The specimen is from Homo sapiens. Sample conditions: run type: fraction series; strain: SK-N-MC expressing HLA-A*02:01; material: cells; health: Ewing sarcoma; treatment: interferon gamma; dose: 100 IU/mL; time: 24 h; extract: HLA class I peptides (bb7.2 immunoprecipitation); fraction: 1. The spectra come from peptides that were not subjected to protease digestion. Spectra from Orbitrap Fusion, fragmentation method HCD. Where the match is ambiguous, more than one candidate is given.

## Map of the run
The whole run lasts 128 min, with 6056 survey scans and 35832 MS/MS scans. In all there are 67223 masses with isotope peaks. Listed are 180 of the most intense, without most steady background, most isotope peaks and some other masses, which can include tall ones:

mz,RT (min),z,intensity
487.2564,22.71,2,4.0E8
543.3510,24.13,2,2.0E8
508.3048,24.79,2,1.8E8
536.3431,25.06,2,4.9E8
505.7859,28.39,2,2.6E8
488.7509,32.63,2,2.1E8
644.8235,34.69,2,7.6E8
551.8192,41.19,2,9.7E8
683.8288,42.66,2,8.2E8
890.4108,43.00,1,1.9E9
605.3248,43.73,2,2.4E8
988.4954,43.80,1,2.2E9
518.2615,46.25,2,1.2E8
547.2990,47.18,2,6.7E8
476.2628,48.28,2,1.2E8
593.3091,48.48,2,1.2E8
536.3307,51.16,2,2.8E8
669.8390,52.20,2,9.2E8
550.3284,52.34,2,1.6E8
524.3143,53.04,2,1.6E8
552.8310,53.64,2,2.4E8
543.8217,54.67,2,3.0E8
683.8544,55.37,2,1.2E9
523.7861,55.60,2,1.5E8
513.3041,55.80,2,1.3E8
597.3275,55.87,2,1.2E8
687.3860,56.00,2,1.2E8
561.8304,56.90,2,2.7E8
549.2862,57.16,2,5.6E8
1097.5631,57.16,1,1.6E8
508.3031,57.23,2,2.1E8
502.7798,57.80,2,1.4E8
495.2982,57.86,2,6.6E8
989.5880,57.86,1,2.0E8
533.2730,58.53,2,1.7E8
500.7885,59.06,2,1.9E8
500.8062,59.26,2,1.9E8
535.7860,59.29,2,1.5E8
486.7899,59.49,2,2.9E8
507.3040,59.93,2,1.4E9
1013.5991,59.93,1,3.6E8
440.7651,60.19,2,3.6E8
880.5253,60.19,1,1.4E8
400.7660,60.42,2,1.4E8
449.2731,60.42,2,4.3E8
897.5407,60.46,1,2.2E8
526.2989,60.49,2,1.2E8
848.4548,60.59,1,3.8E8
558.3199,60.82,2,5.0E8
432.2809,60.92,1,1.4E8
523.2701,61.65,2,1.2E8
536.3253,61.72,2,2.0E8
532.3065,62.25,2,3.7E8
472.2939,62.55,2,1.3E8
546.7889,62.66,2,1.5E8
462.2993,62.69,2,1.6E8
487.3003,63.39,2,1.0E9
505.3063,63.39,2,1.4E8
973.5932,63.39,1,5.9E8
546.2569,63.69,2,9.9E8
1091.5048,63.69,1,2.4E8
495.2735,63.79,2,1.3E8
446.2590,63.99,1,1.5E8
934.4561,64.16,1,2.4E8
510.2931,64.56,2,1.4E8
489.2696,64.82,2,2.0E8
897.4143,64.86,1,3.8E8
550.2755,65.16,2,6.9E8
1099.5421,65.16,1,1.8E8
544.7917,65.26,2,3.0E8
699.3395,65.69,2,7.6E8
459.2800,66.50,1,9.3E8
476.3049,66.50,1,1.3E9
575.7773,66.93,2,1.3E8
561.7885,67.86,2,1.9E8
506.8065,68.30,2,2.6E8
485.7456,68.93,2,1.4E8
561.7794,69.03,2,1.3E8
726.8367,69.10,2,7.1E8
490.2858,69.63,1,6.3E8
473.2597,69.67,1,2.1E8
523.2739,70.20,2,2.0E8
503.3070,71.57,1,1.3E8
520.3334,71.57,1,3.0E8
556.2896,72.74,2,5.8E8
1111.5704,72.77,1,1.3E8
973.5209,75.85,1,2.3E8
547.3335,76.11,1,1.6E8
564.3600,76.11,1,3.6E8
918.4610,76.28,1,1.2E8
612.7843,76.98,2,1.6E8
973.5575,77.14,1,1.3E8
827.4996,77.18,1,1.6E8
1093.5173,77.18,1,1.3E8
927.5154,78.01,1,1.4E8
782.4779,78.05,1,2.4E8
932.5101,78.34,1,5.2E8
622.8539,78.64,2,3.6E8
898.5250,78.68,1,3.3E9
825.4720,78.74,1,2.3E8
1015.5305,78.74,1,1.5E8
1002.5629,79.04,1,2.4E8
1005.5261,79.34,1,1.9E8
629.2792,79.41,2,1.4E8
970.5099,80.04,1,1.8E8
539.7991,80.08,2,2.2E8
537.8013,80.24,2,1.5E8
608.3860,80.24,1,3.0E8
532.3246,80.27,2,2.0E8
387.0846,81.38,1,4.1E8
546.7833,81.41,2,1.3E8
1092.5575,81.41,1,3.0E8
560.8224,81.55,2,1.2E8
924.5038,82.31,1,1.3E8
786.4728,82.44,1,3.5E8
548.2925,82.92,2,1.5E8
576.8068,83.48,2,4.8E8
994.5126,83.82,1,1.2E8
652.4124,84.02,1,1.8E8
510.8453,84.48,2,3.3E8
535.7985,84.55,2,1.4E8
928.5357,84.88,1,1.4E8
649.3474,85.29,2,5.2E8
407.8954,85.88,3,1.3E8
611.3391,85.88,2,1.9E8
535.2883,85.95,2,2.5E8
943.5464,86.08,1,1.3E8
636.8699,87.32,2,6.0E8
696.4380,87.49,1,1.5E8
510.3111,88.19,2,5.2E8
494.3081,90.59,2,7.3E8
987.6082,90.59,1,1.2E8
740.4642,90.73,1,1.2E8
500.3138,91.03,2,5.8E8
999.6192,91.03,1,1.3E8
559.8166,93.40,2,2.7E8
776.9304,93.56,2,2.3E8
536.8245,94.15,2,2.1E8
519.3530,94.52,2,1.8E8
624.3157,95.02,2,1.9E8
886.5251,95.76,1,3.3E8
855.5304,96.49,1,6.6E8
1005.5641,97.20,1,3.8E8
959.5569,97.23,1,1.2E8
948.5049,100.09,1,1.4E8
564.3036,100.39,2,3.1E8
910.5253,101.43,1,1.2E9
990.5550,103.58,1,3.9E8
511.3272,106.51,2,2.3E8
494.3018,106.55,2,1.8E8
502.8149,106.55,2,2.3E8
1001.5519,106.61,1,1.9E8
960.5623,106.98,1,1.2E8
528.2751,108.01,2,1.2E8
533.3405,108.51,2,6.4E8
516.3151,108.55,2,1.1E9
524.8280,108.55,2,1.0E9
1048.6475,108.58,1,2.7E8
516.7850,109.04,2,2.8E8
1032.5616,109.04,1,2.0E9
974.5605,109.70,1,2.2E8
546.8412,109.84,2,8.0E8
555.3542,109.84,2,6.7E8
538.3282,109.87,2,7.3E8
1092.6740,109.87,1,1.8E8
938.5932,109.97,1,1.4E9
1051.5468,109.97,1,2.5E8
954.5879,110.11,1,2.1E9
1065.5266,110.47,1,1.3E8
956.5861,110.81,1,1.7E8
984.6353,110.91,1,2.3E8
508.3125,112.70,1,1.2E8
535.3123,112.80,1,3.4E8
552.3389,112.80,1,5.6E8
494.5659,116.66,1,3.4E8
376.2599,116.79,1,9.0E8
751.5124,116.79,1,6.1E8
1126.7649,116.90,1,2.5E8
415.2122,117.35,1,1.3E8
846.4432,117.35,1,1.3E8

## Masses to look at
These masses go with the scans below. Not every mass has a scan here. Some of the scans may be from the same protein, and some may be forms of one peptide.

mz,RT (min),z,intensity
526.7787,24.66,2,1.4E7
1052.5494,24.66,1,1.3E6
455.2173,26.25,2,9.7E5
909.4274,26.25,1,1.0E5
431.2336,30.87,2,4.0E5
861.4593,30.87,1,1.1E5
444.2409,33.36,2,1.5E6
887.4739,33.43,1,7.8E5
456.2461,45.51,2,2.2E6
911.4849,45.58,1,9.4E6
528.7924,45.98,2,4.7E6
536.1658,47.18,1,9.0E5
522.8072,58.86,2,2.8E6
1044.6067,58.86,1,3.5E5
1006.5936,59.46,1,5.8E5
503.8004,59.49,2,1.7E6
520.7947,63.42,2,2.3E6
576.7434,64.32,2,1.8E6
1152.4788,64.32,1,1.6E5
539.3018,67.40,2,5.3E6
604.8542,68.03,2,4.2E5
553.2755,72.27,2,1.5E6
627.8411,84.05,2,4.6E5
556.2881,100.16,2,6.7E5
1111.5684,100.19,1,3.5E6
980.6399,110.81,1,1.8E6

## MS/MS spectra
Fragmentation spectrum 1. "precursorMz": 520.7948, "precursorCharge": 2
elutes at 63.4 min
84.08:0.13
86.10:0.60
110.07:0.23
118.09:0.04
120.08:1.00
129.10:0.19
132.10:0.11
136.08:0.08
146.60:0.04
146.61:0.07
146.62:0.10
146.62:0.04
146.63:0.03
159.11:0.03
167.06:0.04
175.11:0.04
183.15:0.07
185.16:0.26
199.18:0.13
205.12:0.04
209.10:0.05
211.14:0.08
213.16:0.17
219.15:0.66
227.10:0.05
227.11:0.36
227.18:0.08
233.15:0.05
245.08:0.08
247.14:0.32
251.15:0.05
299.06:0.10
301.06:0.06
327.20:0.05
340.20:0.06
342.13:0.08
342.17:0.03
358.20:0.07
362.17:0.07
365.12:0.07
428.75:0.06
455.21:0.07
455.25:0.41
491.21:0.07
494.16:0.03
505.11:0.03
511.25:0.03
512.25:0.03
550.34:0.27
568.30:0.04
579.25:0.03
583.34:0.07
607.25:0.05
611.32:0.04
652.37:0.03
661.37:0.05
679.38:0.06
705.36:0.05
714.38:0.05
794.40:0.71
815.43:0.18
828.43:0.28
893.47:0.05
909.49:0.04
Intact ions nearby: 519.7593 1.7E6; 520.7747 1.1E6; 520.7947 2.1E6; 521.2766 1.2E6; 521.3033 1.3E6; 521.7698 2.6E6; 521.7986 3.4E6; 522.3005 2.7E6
Interpreted peaks: 132.10 is y1, 358.20 is y3, 455.25 is y4, 583.34 is y5, 714.38 is y6, 828.43 is y7, 213.16 is b2, 327.20 is b3, 909.49 is b8, 185.16 is a2, 84.08 is imm. K-NH3, 86.10 is imm. L/I
Matches:
  VLNMKPPEI 0.99
Protein: Structural maintenance of chromosomes protein 2 (SMC2, O95347)

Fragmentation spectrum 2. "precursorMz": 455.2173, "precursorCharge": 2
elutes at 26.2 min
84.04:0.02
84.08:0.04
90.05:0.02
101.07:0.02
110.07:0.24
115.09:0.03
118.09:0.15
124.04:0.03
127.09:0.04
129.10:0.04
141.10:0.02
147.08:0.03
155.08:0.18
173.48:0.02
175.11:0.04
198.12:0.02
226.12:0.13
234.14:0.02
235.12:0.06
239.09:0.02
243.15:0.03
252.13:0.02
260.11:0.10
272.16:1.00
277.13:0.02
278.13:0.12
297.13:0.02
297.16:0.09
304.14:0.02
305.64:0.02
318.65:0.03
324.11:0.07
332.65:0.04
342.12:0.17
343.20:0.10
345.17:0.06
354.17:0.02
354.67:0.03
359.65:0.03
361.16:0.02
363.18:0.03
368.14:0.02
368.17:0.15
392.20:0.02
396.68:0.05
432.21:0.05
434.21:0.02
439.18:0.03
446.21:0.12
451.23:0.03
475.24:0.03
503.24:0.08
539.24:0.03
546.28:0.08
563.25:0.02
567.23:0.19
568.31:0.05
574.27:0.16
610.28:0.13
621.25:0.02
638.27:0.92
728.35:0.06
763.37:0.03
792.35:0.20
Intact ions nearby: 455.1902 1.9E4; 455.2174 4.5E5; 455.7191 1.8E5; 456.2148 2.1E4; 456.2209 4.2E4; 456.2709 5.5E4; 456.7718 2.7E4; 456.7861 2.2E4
Interpreted peaks: 118.09 is y1, 175.11 is y2, 272.16 is y3, 343.20 is y4, 568.31 is y6, 342.12 is b3, 439.18 is b4, 567.23 is b5, 638.27 is b6, 368.17 is b7++, 792.35 is b8, 396.68 is b8++, 278.13 is b3-CH4SO, 324.11 is b3-H2O, 503.24 is b5-CH4SO, 574.27 is b6-CH4SO, 621.25 is b6-NH3, 359.65 is b7-NH3++, 728.35 is b8-CH4SO, 539.24 is a5, 610.28 is a6, 446.21 is parent-H2O++, 127.09 is internal PG-CO, 155.08 is internal PG, 198.12 is internal PQ-CO, 226.12 is internal PQ, 235.12 is internal HP, 297.16 is internal PQA, 363.18 is internal HPQ, 434.21 is internal HPQA, 451.23 is internal PQAPG, 84.04 is imm. Q-NH3, 101.07 is imm. Q, 110.07 is imm. H
Matches:
  GM[Oxidation]HPQAPGV 0.99
Protein: Splicing factor 3A subunit 2 (SF3A2, Q15428)

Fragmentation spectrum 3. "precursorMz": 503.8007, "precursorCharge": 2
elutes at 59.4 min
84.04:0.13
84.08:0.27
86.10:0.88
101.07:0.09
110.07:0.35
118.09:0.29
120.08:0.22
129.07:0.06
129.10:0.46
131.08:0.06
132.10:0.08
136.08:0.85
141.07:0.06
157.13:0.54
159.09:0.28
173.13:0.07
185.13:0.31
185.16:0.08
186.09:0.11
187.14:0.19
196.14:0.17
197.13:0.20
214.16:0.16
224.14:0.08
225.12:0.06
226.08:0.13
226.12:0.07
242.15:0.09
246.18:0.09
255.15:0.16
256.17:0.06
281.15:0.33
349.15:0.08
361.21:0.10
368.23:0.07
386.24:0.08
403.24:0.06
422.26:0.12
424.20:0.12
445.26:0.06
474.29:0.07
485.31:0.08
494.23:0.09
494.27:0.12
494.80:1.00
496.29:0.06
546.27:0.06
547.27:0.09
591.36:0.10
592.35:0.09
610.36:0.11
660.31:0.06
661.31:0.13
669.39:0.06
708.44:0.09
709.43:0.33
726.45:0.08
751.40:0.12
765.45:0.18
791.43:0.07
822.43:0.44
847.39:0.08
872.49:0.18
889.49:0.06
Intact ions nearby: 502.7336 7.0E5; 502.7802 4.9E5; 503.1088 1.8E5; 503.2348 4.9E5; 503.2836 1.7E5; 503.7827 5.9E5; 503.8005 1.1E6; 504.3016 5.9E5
Interpreted peaks: 118.09 is y1, 281.15 is y2, 765.45 is y7, 242.15 is b2, 726.45 is b7, 445.26 is b8++, 224.14 is b2-H2O, 225.12 is b2-NH3, 496.29 is b5-H2O, 610.36 is b6-NH3, 709.43 is b7-NH3, 872.49 is b8-NH3, 101.07 is a1, 214.16 is a2, 494.80 is parent-H2O++, 386.24 is internal LGSK, 84.04 is imm. Q-NH3, 84.08 is imm. K-NH3, 86.10 is imm. L/I, 136.08 is imm. Y
Matches:
  QLGSKLVYV 0.98
Protein: Mitotic checkpoint serine/threonine-protein kinase BUB1 (BUB1, O43683)

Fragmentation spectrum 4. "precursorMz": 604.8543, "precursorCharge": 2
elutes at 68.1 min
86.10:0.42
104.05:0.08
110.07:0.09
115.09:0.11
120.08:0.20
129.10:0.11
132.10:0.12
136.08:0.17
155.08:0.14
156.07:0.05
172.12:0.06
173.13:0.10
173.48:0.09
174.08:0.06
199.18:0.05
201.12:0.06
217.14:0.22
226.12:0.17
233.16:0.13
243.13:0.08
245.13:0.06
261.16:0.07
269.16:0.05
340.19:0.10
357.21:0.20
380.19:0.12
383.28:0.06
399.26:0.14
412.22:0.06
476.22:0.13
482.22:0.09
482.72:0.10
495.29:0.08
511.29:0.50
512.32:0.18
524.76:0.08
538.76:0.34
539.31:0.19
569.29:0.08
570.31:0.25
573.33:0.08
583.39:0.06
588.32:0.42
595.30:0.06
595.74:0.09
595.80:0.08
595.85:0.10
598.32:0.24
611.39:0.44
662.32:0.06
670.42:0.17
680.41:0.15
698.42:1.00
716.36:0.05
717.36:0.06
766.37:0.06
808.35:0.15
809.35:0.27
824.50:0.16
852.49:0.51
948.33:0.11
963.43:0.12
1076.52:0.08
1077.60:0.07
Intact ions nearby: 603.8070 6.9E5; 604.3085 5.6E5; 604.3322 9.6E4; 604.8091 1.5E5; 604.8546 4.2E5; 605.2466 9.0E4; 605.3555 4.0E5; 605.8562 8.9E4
Interpreted peaks: 132.10 is y1, 357.21 is y3, 511.29 is y5, 598.32 is y6, 383.28 is b3, 512.32 is b4, 611.39 is b5, 698.42 is b6, 852.49 is b8, 1077.60 is b10, 539.31 is b10++, 243.13 is y2-NH3, 340.19 is y3-NH3, 495.29 is b4-NH3, 680.41 is b6-H2O, 583.39 is a5, 670.42 is a6, 824.50 is a8, 595.85 is parent-H2O++, 155.08 is internal PG, 226.12 is internal PQ, 380.19 is internal PGPQ, 86.10 is imm. L/I
Matches:
  RLLEVSPGPQL 0.99
Protein: Protein PML (PML, P29590)

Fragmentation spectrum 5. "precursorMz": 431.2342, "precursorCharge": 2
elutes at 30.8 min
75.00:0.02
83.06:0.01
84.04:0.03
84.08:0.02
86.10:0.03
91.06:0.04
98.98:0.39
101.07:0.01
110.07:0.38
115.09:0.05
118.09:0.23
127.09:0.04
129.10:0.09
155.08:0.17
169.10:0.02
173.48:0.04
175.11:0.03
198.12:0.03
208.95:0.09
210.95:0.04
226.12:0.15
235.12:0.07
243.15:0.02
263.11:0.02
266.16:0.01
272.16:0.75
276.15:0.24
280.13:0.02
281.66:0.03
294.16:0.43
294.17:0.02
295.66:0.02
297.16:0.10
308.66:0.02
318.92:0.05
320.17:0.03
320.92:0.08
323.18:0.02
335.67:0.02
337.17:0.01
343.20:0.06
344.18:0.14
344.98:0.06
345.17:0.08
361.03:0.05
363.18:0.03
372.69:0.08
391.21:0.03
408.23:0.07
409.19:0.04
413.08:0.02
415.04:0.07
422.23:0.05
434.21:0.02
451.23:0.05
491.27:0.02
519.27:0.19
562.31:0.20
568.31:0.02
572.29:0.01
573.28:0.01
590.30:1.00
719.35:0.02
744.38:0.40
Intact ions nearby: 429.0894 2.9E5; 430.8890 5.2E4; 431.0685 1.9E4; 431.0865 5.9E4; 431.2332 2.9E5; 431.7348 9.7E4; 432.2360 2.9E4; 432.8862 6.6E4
Interpreted peaks: 118.09 is y1, 175.11 is y2, 272.16 is y3, 343.20 is y4, 568.31 is y6, 294.16 is b3, 391.21 is b4, 519.27 is b5, 590.30 is b6, 295.66 is b6++, 344.18 is b7++, 744.38 is b8, 372.69 is b8++, 276.15 is b3-H2O, 572.29 is b6-H2O, 573.28 is b6-NH3, 335.67 is b7-NH3++, 129.10 is a2, 266.16 is a3, 491.27 is a5, 562.31 is a6, 422.23 is parent-H2O++, 127.09 is internal PG-CO, 155.08 is internal PG, 169.10 is internal AP, 198.12 is internal PQ-CO, 226.12 is internal PQ, 235.12 is internal HP, 297.16 is internal PQA, 363.18 is internal HPQ, 434.21 is internal HPQA, 451.23 is internal PQAPG, 84.04 is imm. Q-NH3, 101.07 is imm. Q, 110.07 is imm. H
Matches:
  GVHPQAPGV 0.99
Protein: Splicing factor 3A subunit 2 (SF3A2, Q15428)

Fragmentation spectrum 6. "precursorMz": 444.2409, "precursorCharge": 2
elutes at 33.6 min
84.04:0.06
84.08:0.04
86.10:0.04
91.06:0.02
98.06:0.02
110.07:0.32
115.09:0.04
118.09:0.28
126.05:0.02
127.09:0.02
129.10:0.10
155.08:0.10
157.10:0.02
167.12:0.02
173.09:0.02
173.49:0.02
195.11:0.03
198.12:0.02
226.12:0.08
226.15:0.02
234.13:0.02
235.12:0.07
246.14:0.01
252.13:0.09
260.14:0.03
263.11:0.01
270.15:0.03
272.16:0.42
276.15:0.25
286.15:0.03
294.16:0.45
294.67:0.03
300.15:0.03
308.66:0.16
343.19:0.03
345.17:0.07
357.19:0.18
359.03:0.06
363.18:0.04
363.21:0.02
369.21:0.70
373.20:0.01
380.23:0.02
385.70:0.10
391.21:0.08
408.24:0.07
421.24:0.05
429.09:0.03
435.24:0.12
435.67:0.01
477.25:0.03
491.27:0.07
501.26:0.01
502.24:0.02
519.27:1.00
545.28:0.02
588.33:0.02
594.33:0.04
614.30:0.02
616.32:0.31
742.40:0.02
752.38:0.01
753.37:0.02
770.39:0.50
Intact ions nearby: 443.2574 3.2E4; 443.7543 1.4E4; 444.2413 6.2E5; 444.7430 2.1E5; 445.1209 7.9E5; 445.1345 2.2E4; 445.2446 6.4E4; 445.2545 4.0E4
Interpreted peaks: 118.09 is y1, 272.16 is y3, 369.21 is y4, 594.33 is y6, 157.10 is b2, 294.16 is b3, 391.21 is b4, 519.27 is b5, 260.14 is b5++, 616.32 is b6, 308.66 is b6++, 357.19 is b7++, 770.39 is b8, 385.70 is b8++, 276.15 is b3-H2O, 373.20 is b4-H2O, 501.26 is b5-H2O, 502.24 is b5-NH3, 300.15 is b6-NH3++, 752.38 is b8-H2O, 753.37 is b8-NH3, 129.10 is a2, 363.21 is a4, 491.27 is a5, 588.33 is a6, 742.40 is a8, 435.24 is parent-H2O++, 127.09 is internal PG-CO, 155.08 is internal PG, 167.12 is internal PP-CO, 195.11 is internal PP, 198.12 is internal PQ-CO, 226.12 is internal PQ, 235.12 is internal HP, 252.13 is internal PPG, 363.18 is internal HPQ, 477.25 is internal PQPPG, 84.04 is imm. Q-NH3, 110.07 is imm. H
Matches:
  GVHPQPPGV 0.99
Protein: Splicing factor 3A subunit 2 (SF3A2, Q15428)

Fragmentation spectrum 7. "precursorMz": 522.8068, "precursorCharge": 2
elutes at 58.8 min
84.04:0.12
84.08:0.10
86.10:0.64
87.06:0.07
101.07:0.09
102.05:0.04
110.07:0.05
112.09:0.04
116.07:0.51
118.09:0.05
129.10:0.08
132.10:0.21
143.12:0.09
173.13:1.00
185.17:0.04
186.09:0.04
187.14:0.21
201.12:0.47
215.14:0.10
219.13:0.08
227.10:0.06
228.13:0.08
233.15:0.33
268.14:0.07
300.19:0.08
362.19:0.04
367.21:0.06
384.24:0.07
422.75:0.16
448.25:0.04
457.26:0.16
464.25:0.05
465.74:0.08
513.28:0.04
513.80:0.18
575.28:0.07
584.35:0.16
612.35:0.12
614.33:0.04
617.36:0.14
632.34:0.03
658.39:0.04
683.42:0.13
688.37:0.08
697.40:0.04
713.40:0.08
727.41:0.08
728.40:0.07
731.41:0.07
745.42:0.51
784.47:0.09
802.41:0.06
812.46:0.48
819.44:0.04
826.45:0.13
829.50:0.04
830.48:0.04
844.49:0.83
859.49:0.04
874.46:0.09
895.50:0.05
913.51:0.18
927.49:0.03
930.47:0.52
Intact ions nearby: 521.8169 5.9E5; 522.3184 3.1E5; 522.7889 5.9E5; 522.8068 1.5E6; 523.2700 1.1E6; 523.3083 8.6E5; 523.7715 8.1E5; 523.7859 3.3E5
Interpreted peaks: 132.10 is y1, 233.15 is y2, 362.19 is y3, 617.36 is y5, 745.42 is y6, 844.49 is y7, 422.75 is y7++, 201.12 is b2, 300.19 is b3, 584.35 is b5, 683.42 is b6, 812.46 is b7, 913.51 is b8, 457.26 is b8++, 215.14 is y2-H2O, 727.41 is y6-H2O, 728.40 is y6-NH3, 895.50 is b8-H2O, 448.25 is b8-H2O++, 173.13 is a2, 784.47 is a7, 513.80 is parent-H2O++, 228.13 is internal VQ, 384.24 is internal VQR, 513.28 is internal QRVE, 84.04 is imm. E-H2O, 86.10 is imm. L/I, 101.07 is imm. Q, 102.05 is imm. E, 112.09 is imm. R-NH3
Matches:
  SLVQRVETI 0.99
Protein: Protein ECT2 (ECT2, Q9H8V3)
Further peaks fit a co-eluting peptide: NALRELETV/2 at m/z 522.79, with 118.09 is y1, 186.09 is b2, 219.13 is y2, 697.40 is b6, 826.45 is b7, 859.49 is y7, 927.49 is b8

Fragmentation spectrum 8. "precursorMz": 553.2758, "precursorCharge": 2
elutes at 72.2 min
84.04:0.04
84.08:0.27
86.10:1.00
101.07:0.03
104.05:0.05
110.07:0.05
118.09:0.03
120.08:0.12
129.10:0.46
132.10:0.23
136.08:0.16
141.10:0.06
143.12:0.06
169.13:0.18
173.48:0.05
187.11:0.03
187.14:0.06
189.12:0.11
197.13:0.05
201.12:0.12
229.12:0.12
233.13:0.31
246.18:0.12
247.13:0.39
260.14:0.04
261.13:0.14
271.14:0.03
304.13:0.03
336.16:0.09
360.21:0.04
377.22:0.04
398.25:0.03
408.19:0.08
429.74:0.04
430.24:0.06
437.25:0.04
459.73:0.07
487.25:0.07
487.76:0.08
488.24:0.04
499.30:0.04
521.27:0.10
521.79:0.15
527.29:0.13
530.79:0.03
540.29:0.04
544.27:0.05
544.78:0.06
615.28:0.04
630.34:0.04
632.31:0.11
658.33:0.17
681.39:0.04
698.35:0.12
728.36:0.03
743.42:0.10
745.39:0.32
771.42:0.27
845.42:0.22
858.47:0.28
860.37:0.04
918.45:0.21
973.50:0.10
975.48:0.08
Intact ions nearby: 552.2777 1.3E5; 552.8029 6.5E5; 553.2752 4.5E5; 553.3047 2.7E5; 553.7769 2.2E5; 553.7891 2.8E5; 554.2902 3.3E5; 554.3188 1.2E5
Interpreted peaks: 118.09 is y1, 246.18 is y2, 377.22 is y3, 540.29 is y4, 698.35 is y6, 845.42 is y7, 261.13 is b2, 408.19 is b3, 860.37 is b7, 197.13 is b2-CH4SO, 233.13 is a2, 521.27 is parent-CH4SO++, 544.27 is parent-H2O++, 84.08 is imm. K-NH3, 86.10 is imm. L/I, 104.05 is imm. M, 120.08 is imm. F, 136.08 is imm. Y
Matches:
  M[Oxidation]LFGTYMKV 0.99
Protein: Mitotic checkpoint serine/threonine-protein kinase BUB1 (BUB1, O43683)

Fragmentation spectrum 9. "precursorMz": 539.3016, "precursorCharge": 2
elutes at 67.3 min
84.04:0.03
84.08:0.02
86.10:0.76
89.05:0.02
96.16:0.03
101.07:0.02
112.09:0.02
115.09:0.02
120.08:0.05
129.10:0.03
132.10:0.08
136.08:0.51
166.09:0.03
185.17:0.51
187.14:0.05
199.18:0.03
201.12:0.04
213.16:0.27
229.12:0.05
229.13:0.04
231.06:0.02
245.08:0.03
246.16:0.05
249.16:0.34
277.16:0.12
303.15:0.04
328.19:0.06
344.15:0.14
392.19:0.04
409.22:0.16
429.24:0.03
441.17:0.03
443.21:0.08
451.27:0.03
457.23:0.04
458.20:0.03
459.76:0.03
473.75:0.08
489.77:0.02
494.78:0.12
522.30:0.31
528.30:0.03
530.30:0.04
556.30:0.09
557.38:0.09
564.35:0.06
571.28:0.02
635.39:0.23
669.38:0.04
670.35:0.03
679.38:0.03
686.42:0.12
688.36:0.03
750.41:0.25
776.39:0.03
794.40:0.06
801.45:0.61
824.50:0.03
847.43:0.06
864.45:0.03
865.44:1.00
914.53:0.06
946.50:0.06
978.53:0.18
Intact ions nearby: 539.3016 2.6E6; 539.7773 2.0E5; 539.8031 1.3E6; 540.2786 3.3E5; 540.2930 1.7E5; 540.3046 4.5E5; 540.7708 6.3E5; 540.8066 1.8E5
Interpreted peaks: 246.16 is y2, 409.22 is y3, 522.30 is y4, 635.39 is y5, 750.41 is y6, 865.44 is y7, 978.53 is y8, 489.77 is y8++, 213.16 is b2, 328.19 is b3, 443.21 is b4, 556.30 is b5, 669.38 is b6, 494.78 is b8++, 229.13 is y2-NH3, 392.19 is y3-NH3, 847.43 is y7-H2O, 185.17 is a2, 528.30 is a5, 530.30 is parent-H2O++, 201.12 is internal LD-CO, 229.12 is internal LD, 231.06 is internal DD, 249.16 is internal IY-CO, 277.16 is internal IY, 344.15 is internal LDD, 457.23 is internal LDDI, 86.10 is imm. L/I, 112.09 is imm. R-NH3, 136.08 is imm. Y
Matches:
  VLDDIIYRA 0.99
Protein: Hyccin 2 (HYCC2, Q8IXS8)

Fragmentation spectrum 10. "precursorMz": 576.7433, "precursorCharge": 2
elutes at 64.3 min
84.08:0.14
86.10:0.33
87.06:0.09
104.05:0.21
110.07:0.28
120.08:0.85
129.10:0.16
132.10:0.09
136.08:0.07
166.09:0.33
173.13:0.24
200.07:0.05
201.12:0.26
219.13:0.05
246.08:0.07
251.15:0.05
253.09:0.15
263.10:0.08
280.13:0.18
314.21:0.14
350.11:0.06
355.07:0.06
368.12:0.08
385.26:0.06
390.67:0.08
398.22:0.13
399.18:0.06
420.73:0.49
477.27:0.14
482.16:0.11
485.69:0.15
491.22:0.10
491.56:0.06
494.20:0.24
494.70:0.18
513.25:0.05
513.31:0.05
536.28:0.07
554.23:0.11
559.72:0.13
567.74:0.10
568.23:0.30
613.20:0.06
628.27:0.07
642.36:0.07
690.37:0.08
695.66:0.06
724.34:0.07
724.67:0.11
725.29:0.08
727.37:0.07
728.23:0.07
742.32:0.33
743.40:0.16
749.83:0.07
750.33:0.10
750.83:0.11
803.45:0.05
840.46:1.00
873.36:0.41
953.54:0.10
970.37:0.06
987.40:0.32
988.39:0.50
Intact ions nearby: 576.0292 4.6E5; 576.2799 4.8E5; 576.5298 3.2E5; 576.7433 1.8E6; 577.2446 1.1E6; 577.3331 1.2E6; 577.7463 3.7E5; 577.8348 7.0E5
Interpreted peaks: 166.09 is y1, 280.13 is y2, 398.22 is b3, 513.25 is b4, 628.27 is b5, 742.32 is b6, 873.36 is b7, 987.40 is b8, 494.20 is b8++, 263.10 is y2-NH3, 988.39 is y8-NH3, 494.70 is y8-NH3++, 725.29 is b6-NH3, 970.37 is b8-NH3, 485.69 is b8-NH3++, 567.74 is parent-H2O++, 568.23 is parent-NH3++, 251.15 is internal LH, 253.09 is internal HD, 368.12 is internal HDD, 482.16 is internal HDDN, 86.10 is imm. L/I, 87.06 is imm. N, 104.05 is imm. M, 110.07 is imm. H, 120.08 is imm. F
Matches:
  FLHDDNMNF 0.99
Protein: Armadillo-like helical domain-containing protein 3 (ARMH3, Q5T2E6)

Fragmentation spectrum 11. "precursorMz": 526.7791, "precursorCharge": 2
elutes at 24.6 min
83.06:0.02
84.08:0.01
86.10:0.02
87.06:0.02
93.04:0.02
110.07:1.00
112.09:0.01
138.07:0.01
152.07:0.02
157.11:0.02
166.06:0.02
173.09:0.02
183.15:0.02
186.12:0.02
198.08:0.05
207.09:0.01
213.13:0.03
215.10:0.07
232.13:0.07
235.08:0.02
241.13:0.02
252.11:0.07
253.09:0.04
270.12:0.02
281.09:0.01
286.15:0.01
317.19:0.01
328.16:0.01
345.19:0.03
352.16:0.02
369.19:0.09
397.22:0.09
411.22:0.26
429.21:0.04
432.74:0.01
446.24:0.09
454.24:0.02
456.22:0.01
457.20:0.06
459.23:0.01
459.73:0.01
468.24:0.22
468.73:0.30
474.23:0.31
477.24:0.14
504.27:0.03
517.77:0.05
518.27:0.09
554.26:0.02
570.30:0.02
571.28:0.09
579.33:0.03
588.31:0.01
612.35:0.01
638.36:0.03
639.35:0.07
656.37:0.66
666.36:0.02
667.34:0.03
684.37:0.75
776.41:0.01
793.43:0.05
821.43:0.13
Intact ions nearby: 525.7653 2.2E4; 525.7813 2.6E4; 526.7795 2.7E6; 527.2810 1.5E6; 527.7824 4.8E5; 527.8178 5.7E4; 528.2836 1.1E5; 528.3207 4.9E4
Interpreted peaks: 232.13 is y2, 369.19 is y3, 579.33 is y5, 345.19 is b3, 474.23 is b4, 571.28 is b5, 286.15 is b5++, 684.37 is b6, 821.43 is b7, 411.22 is b7++, 468.24 is b8++, 215.10 is y2-NH3, 352.16 is y3-NH3, 241.13 is b2-NH3, 328.16 is b3-NH3, 456.22 is b4-H2O, 457.20 is b4-NH3, 554.26 is b5-NH3, 666.36 is b6-H2O, 667.34 is b6-NH3, 459.23 is b8-H2O++, 459.73 is b8-NH3++, 317.19 is a3, 446.24 is a4, 656.37 is a6, 793.43 is a7, 517.77 is parent-H2O++, 518.27 is parent-NH3++, 252.11 is internal HN, 477.24 is internal EPLH, 86.10 is imm. L/I, 87.06 is imm. N, 110.07 is imm. H, 112.09 is imm. R-NH3
Matches:
  RTSEPLHNV 0.99
Protein: Mitotic checkpoint serine/threonine-protein kinase BUB1 (BUB1, O43683)

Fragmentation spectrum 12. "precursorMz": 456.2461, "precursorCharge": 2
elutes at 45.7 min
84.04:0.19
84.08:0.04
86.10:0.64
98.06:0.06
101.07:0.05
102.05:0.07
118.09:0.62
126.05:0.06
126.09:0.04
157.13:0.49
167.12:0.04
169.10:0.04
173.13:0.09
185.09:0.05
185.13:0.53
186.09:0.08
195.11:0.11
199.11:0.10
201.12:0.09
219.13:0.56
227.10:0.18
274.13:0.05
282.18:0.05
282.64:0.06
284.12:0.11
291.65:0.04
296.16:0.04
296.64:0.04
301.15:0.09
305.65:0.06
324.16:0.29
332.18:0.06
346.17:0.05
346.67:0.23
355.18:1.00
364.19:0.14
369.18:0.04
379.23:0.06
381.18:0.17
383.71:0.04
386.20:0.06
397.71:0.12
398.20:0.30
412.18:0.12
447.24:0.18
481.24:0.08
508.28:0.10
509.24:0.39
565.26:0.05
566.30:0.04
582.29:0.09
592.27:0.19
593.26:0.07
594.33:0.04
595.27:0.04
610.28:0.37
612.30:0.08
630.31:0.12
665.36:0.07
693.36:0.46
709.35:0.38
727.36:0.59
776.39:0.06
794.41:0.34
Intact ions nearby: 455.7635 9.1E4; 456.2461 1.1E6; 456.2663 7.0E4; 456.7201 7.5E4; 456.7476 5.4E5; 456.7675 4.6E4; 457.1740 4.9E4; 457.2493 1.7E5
Interpreted peaks: 118.09 is y1, 219.13 is y2, 630.31 is y6, 727.36 is y7, 185.13 is b2, 282.18 is b3, 379.23 is b4, 508.28 is b5, 693.36 is b7, 794.41 is b8, 201.12 is y2-H2O, 386.20 is y4-H2O, 612.30 is y6-H2O, 709.35 is y7-H2O, 167.12 is b2-H2O, 776.39 is b8-H2O, 157.13 is a2, 665.36 is a7, 447.24 is parent-H2O++, 169.10 is internal AP, 186.09 is internal GQ, 195.11 is internal PP, 199.11 is internal PE-CO, 227.10 is internal PE, 284.12 is internal PEG, 324.16 is internal PPE, 381.18 is internal PPEG, 412.18 is internal PEGQ, 509.24 is internal PPEGQ, 610.28 is internal PPEGQT, 84.04 is imm. E-H2O, 86.10 is imm. L/I, 101.07 is imm. Q, 102.05 is imm. E
Matches:
  LAPPEGQTV 0.99
Protein: Structural maintenance of chromosomes protein 2 (SMC2, O95347)

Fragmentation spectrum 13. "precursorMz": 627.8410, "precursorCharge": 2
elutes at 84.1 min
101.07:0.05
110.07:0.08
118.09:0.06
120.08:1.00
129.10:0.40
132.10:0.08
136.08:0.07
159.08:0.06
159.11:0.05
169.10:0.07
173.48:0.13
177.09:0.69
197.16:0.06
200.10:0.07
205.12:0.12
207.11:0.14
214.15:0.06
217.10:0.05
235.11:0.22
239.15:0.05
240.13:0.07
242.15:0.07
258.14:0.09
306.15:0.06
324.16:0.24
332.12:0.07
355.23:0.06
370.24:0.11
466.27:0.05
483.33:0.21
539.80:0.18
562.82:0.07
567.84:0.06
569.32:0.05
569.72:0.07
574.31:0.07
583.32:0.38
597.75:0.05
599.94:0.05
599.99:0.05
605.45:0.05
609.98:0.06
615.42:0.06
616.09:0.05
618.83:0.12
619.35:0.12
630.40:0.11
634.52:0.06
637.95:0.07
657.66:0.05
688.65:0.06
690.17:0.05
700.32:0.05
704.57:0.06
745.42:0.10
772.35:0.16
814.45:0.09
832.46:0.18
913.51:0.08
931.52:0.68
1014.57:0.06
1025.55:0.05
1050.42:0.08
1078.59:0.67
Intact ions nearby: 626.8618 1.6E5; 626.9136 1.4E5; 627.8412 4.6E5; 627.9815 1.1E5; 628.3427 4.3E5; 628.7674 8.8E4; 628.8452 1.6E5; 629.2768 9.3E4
Interpreted peaks: 177.09 is y2, 324.16 is y3, 772.35 is y7, 370.24 is b3, 483.33 is b4, 630.40 is b5, 745.42 is b6, 832.46 is b7, 931.52 is b8, 466.27 is b8++, 1078.59 is b9, 539.80 is b9++, 583.32 is b10++, 159.08 is y2-H2O, 306.15 is y3-H2O, 239.15 is b2-H2O, 240.13 is b2-NH3, 814.45 is b7-H2O, 913.51 is b8-H2O, 574.31 is b10-H2O++, 618.83 is parent-H2O++, 207.11 is internal FS-CO, 214.15 is internal QL-CO, 217.10 is internal FS-H2O, 235.11 is internal FS, 242.15 is internal QL, 355.23 is internal QLI, 101.07 is imm. Q, 120.08 is imm. F
Matches:
  KQLIFDSVFSA 0.99
Protein: Sorting and assembly machinery component 50 homolog (SAMM50, Q9Y512)

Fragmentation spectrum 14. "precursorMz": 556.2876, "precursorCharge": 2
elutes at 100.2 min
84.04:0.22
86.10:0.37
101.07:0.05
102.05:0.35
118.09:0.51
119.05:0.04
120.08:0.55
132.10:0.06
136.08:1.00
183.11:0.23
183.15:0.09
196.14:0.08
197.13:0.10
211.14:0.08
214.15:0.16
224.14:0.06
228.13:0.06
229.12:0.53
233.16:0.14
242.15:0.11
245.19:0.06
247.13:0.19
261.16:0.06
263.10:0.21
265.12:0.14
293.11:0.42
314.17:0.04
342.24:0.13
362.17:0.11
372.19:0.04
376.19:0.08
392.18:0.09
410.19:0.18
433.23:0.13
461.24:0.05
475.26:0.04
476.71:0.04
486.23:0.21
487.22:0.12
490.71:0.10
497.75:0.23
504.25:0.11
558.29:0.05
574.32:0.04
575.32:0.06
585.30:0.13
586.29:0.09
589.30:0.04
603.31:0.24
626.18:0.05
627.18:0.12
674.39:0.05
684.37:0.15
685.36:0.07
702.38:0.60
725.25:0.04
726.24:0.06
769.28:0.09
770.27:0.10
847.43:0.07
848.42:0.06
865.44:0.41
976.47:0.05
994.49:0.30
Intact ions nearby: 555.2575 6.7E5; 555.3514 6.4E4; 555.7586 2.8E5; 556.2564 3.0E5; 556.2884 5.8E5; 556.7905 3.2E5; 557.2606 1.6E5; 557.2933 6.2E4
Interpreted peaks: 118.09 is y1, 247.13 is y2, 410.19 is y3, 242.15 is b2, 504.25 is b4, 603.31 is b5, 702.38 is b6, 865.44 is b7, 994.49 is b8, 229.12 is y2-H2O, 392.18 is y3-H2O, 224.14 is b2-H2O, 372.19 is b3-NH3, 486.23 is b4-H2O, 487.22 is b4-NH3, 585.30 is b5-H2O, 586.29 is b5-NH3, 684.37 is b6-H2O, 685.36 is b6-NH3, 847.43 is b7-H2O, 848.42 is b7-NH3, 976.47 is b8-H2O, 101.07 is a1, 214.15 is a2, 575.32 is a5, 674.39 is a6, 233.16 is internal IF-CO, 261.16 is internal IF, 263.10 is internal FD, 265.12 is internal YE-CO, 293.11 is internal YE, 314.17 is internal DVV, 362.17 is internal FDV, 376.19 is internal IFD, 461.24 is internal FDVV, 475.26 is internal IFDV, 84.04 is imm. E-H2O, 86.10 is imm. L/I, 102.05 is imm. E, 120.08 is imm. F, 136.08 is imm. Y
Matches:
  QIFDVVYEV 0.99
Protein: Protein ECT2 (ECT2, Q9H8V3)

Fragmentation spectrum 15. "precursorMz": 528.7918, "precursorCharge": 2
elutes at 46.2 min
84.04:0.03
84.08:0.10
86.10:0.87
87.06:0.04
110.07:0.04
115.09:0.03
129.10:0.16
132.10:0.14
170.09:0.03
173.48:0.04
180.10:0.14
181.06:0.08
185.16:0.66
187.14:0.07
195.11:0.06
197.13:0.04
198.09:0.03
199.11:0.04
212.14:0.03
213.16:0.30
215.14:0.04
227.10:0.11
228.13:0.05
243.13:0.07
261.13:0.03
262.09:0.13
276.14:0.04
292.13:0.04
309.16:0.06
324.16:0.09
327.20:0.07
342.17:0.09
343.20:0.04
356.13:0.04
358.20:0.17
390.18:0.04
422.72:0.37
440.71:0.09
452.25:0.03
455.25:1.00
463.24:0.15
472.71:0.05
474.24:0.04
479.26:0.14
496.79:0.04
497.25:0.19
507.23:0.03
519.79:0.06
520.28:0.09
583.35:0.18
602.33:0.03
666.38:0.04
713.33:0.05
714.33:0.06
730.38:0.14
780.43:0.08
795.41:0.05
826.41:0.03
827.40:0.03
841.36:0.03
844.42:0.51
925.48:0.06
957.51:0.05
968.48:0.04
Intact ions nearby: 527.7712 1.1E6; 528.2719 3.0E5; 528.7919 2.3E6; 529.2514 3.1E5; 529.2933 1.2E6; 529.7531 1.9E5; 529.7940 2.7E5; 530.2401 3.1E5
Compared with scan 1, this peptide measures about 15.99 Da heavier. Recurring here: that scan's b2, b3, y1, y3, y4 and y5. Moved by the same mass: that scan's b8 to 925.48, y6 to 730.38, y7 to 844.42.
Interpreted peaks: 132.10 is y1, 358.20 is y3, 455.25 is y4, 583.35 is y5, 730.38 is y6, 844.42 is y7, 422.72 is y7++, 957.51 is y8, 479.26 is y8++, 213.16 is b2, 327.20 is b3, 474.24 is b4, 602.33 is b5, 925.48 is b8, 463.24 is b8++, 243.13 is y2-H2O, 780.43 is y7-CH4SO, 826.41 is y7-H2O, 827.40 is y7-NH3, 185.16 is a2, 496.79 is parent-CH4SO++, 519.79 is parent-H2O++, 520.28 is parent-NH3++, 195.11 is internal PP, 199.11 is internal PE-CO, 227.10 is internal PE, 228.13 is internal LN, 262.09 is internal NM[Oxidation], 276.14 is internal M[Oxidation]K, 324.16 is internal PPE, 390.18 is internal NM[Oxidation]K, 452.25 is internal KPPE, 84.04 is imm. E-H2O, 84.08 is imm. K-NH3, 86.10 is imm. L/I, 87.06 is imm. N
Matches:
  VLNM[Oxidation]KPPEI 0.99
Protein: Structural maintenance of chromosomes protein 2 (SMC2, O95347)

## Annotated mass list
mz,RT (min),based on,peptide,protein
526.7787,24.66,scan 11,RTSEPLHNV,BUB1
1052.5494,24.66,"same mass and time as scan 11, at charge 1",RTSEPLHNV,BUB1
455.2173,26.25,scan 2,GM[Oxidation]HPQAPGV,SF3A2
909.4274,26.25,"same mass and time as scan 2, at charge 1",GM[Oxidation]HPQAPGV,SF3A2
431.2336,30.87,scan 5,GVHPQAPGV,SF3A2
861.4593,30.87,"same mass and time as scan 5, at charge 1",GVHPQAPGV,SF3A2
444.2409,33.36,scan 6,GVHPQPPGV,SF3A2
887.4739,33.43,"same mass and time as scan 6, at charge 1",GVHPQPPGV,SF3A2
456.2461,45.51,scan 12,LAPPEGQTV,SMC2
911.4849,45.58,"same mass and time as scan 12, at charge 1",LAPPEGQTV,SMC2
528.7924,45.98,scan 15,VLNM[Oxidation]KPPEI,SMC2
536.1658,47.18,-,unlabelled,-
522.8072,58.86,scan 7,SLVQRVETI,ECT2
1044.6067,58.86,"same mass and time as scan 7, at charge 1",SLVQRVETI,ECT2
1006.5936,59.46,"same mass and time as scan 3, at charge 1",QLGSKLVYV,BUB1
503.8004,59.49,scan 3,QLGSKLVYV,BUB1
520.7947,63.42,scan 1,VLNMKPPEI,SMC2
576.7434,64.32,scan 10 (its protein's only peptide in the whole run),FLHDDNMNF,ARMH3 (rests on one peptide)
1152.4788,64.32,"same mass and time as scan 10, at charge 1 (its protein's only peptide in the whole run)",FLHDDNMNF,ARMH3 (rests on one peptide)
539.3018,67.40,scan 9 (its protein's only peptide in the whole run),VLDDIIYRA,HYCC2 (rests on one peptide)
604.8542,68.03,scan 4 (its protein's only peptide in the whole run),RLLEVSPGPQL,PML (rests on one peptide)
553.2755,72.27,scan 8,M[Oxidation]LFGTYMKV,BUB1
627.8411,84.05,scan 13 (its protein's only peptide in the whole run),KQLIFDSVFSA,SAMM50 (rests on one peptide)
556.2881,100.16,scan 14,QIFDVVYEV,ECT2
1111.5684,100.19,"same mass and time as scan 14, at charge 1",QIFDVVYEV,ECT2
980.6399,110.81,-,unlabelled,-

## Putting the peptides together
- Scans 1, 12 and 15: 2 peptides of Structural maintenance of chromosomes protein 2 (SMC2, O95347). These scans cover residues 153-161 and 1056-1064 of its 1197 residues.
- Scans 2, 5 and 6: 3 peptides of Splicing factor 3A subunit 2 (SF3A2, Q15428). These scans cover residues 371-379 and 399-414 of its 464 residues.
- Scans 3, 8 and 11: 3 peptides of Mitotic checkpoint serine/threonine-protein kinase BUB1 (BUB1, O43683). These scans cover residues 157-165, 781-789 and 998-1006 of its 1085 residues.
- Scans 7 and 14: 2 peptides of Protein ECT2 (ECT2, Q9H8V3). These scans cover residues 650-658 and 671-679 of its 914 residues.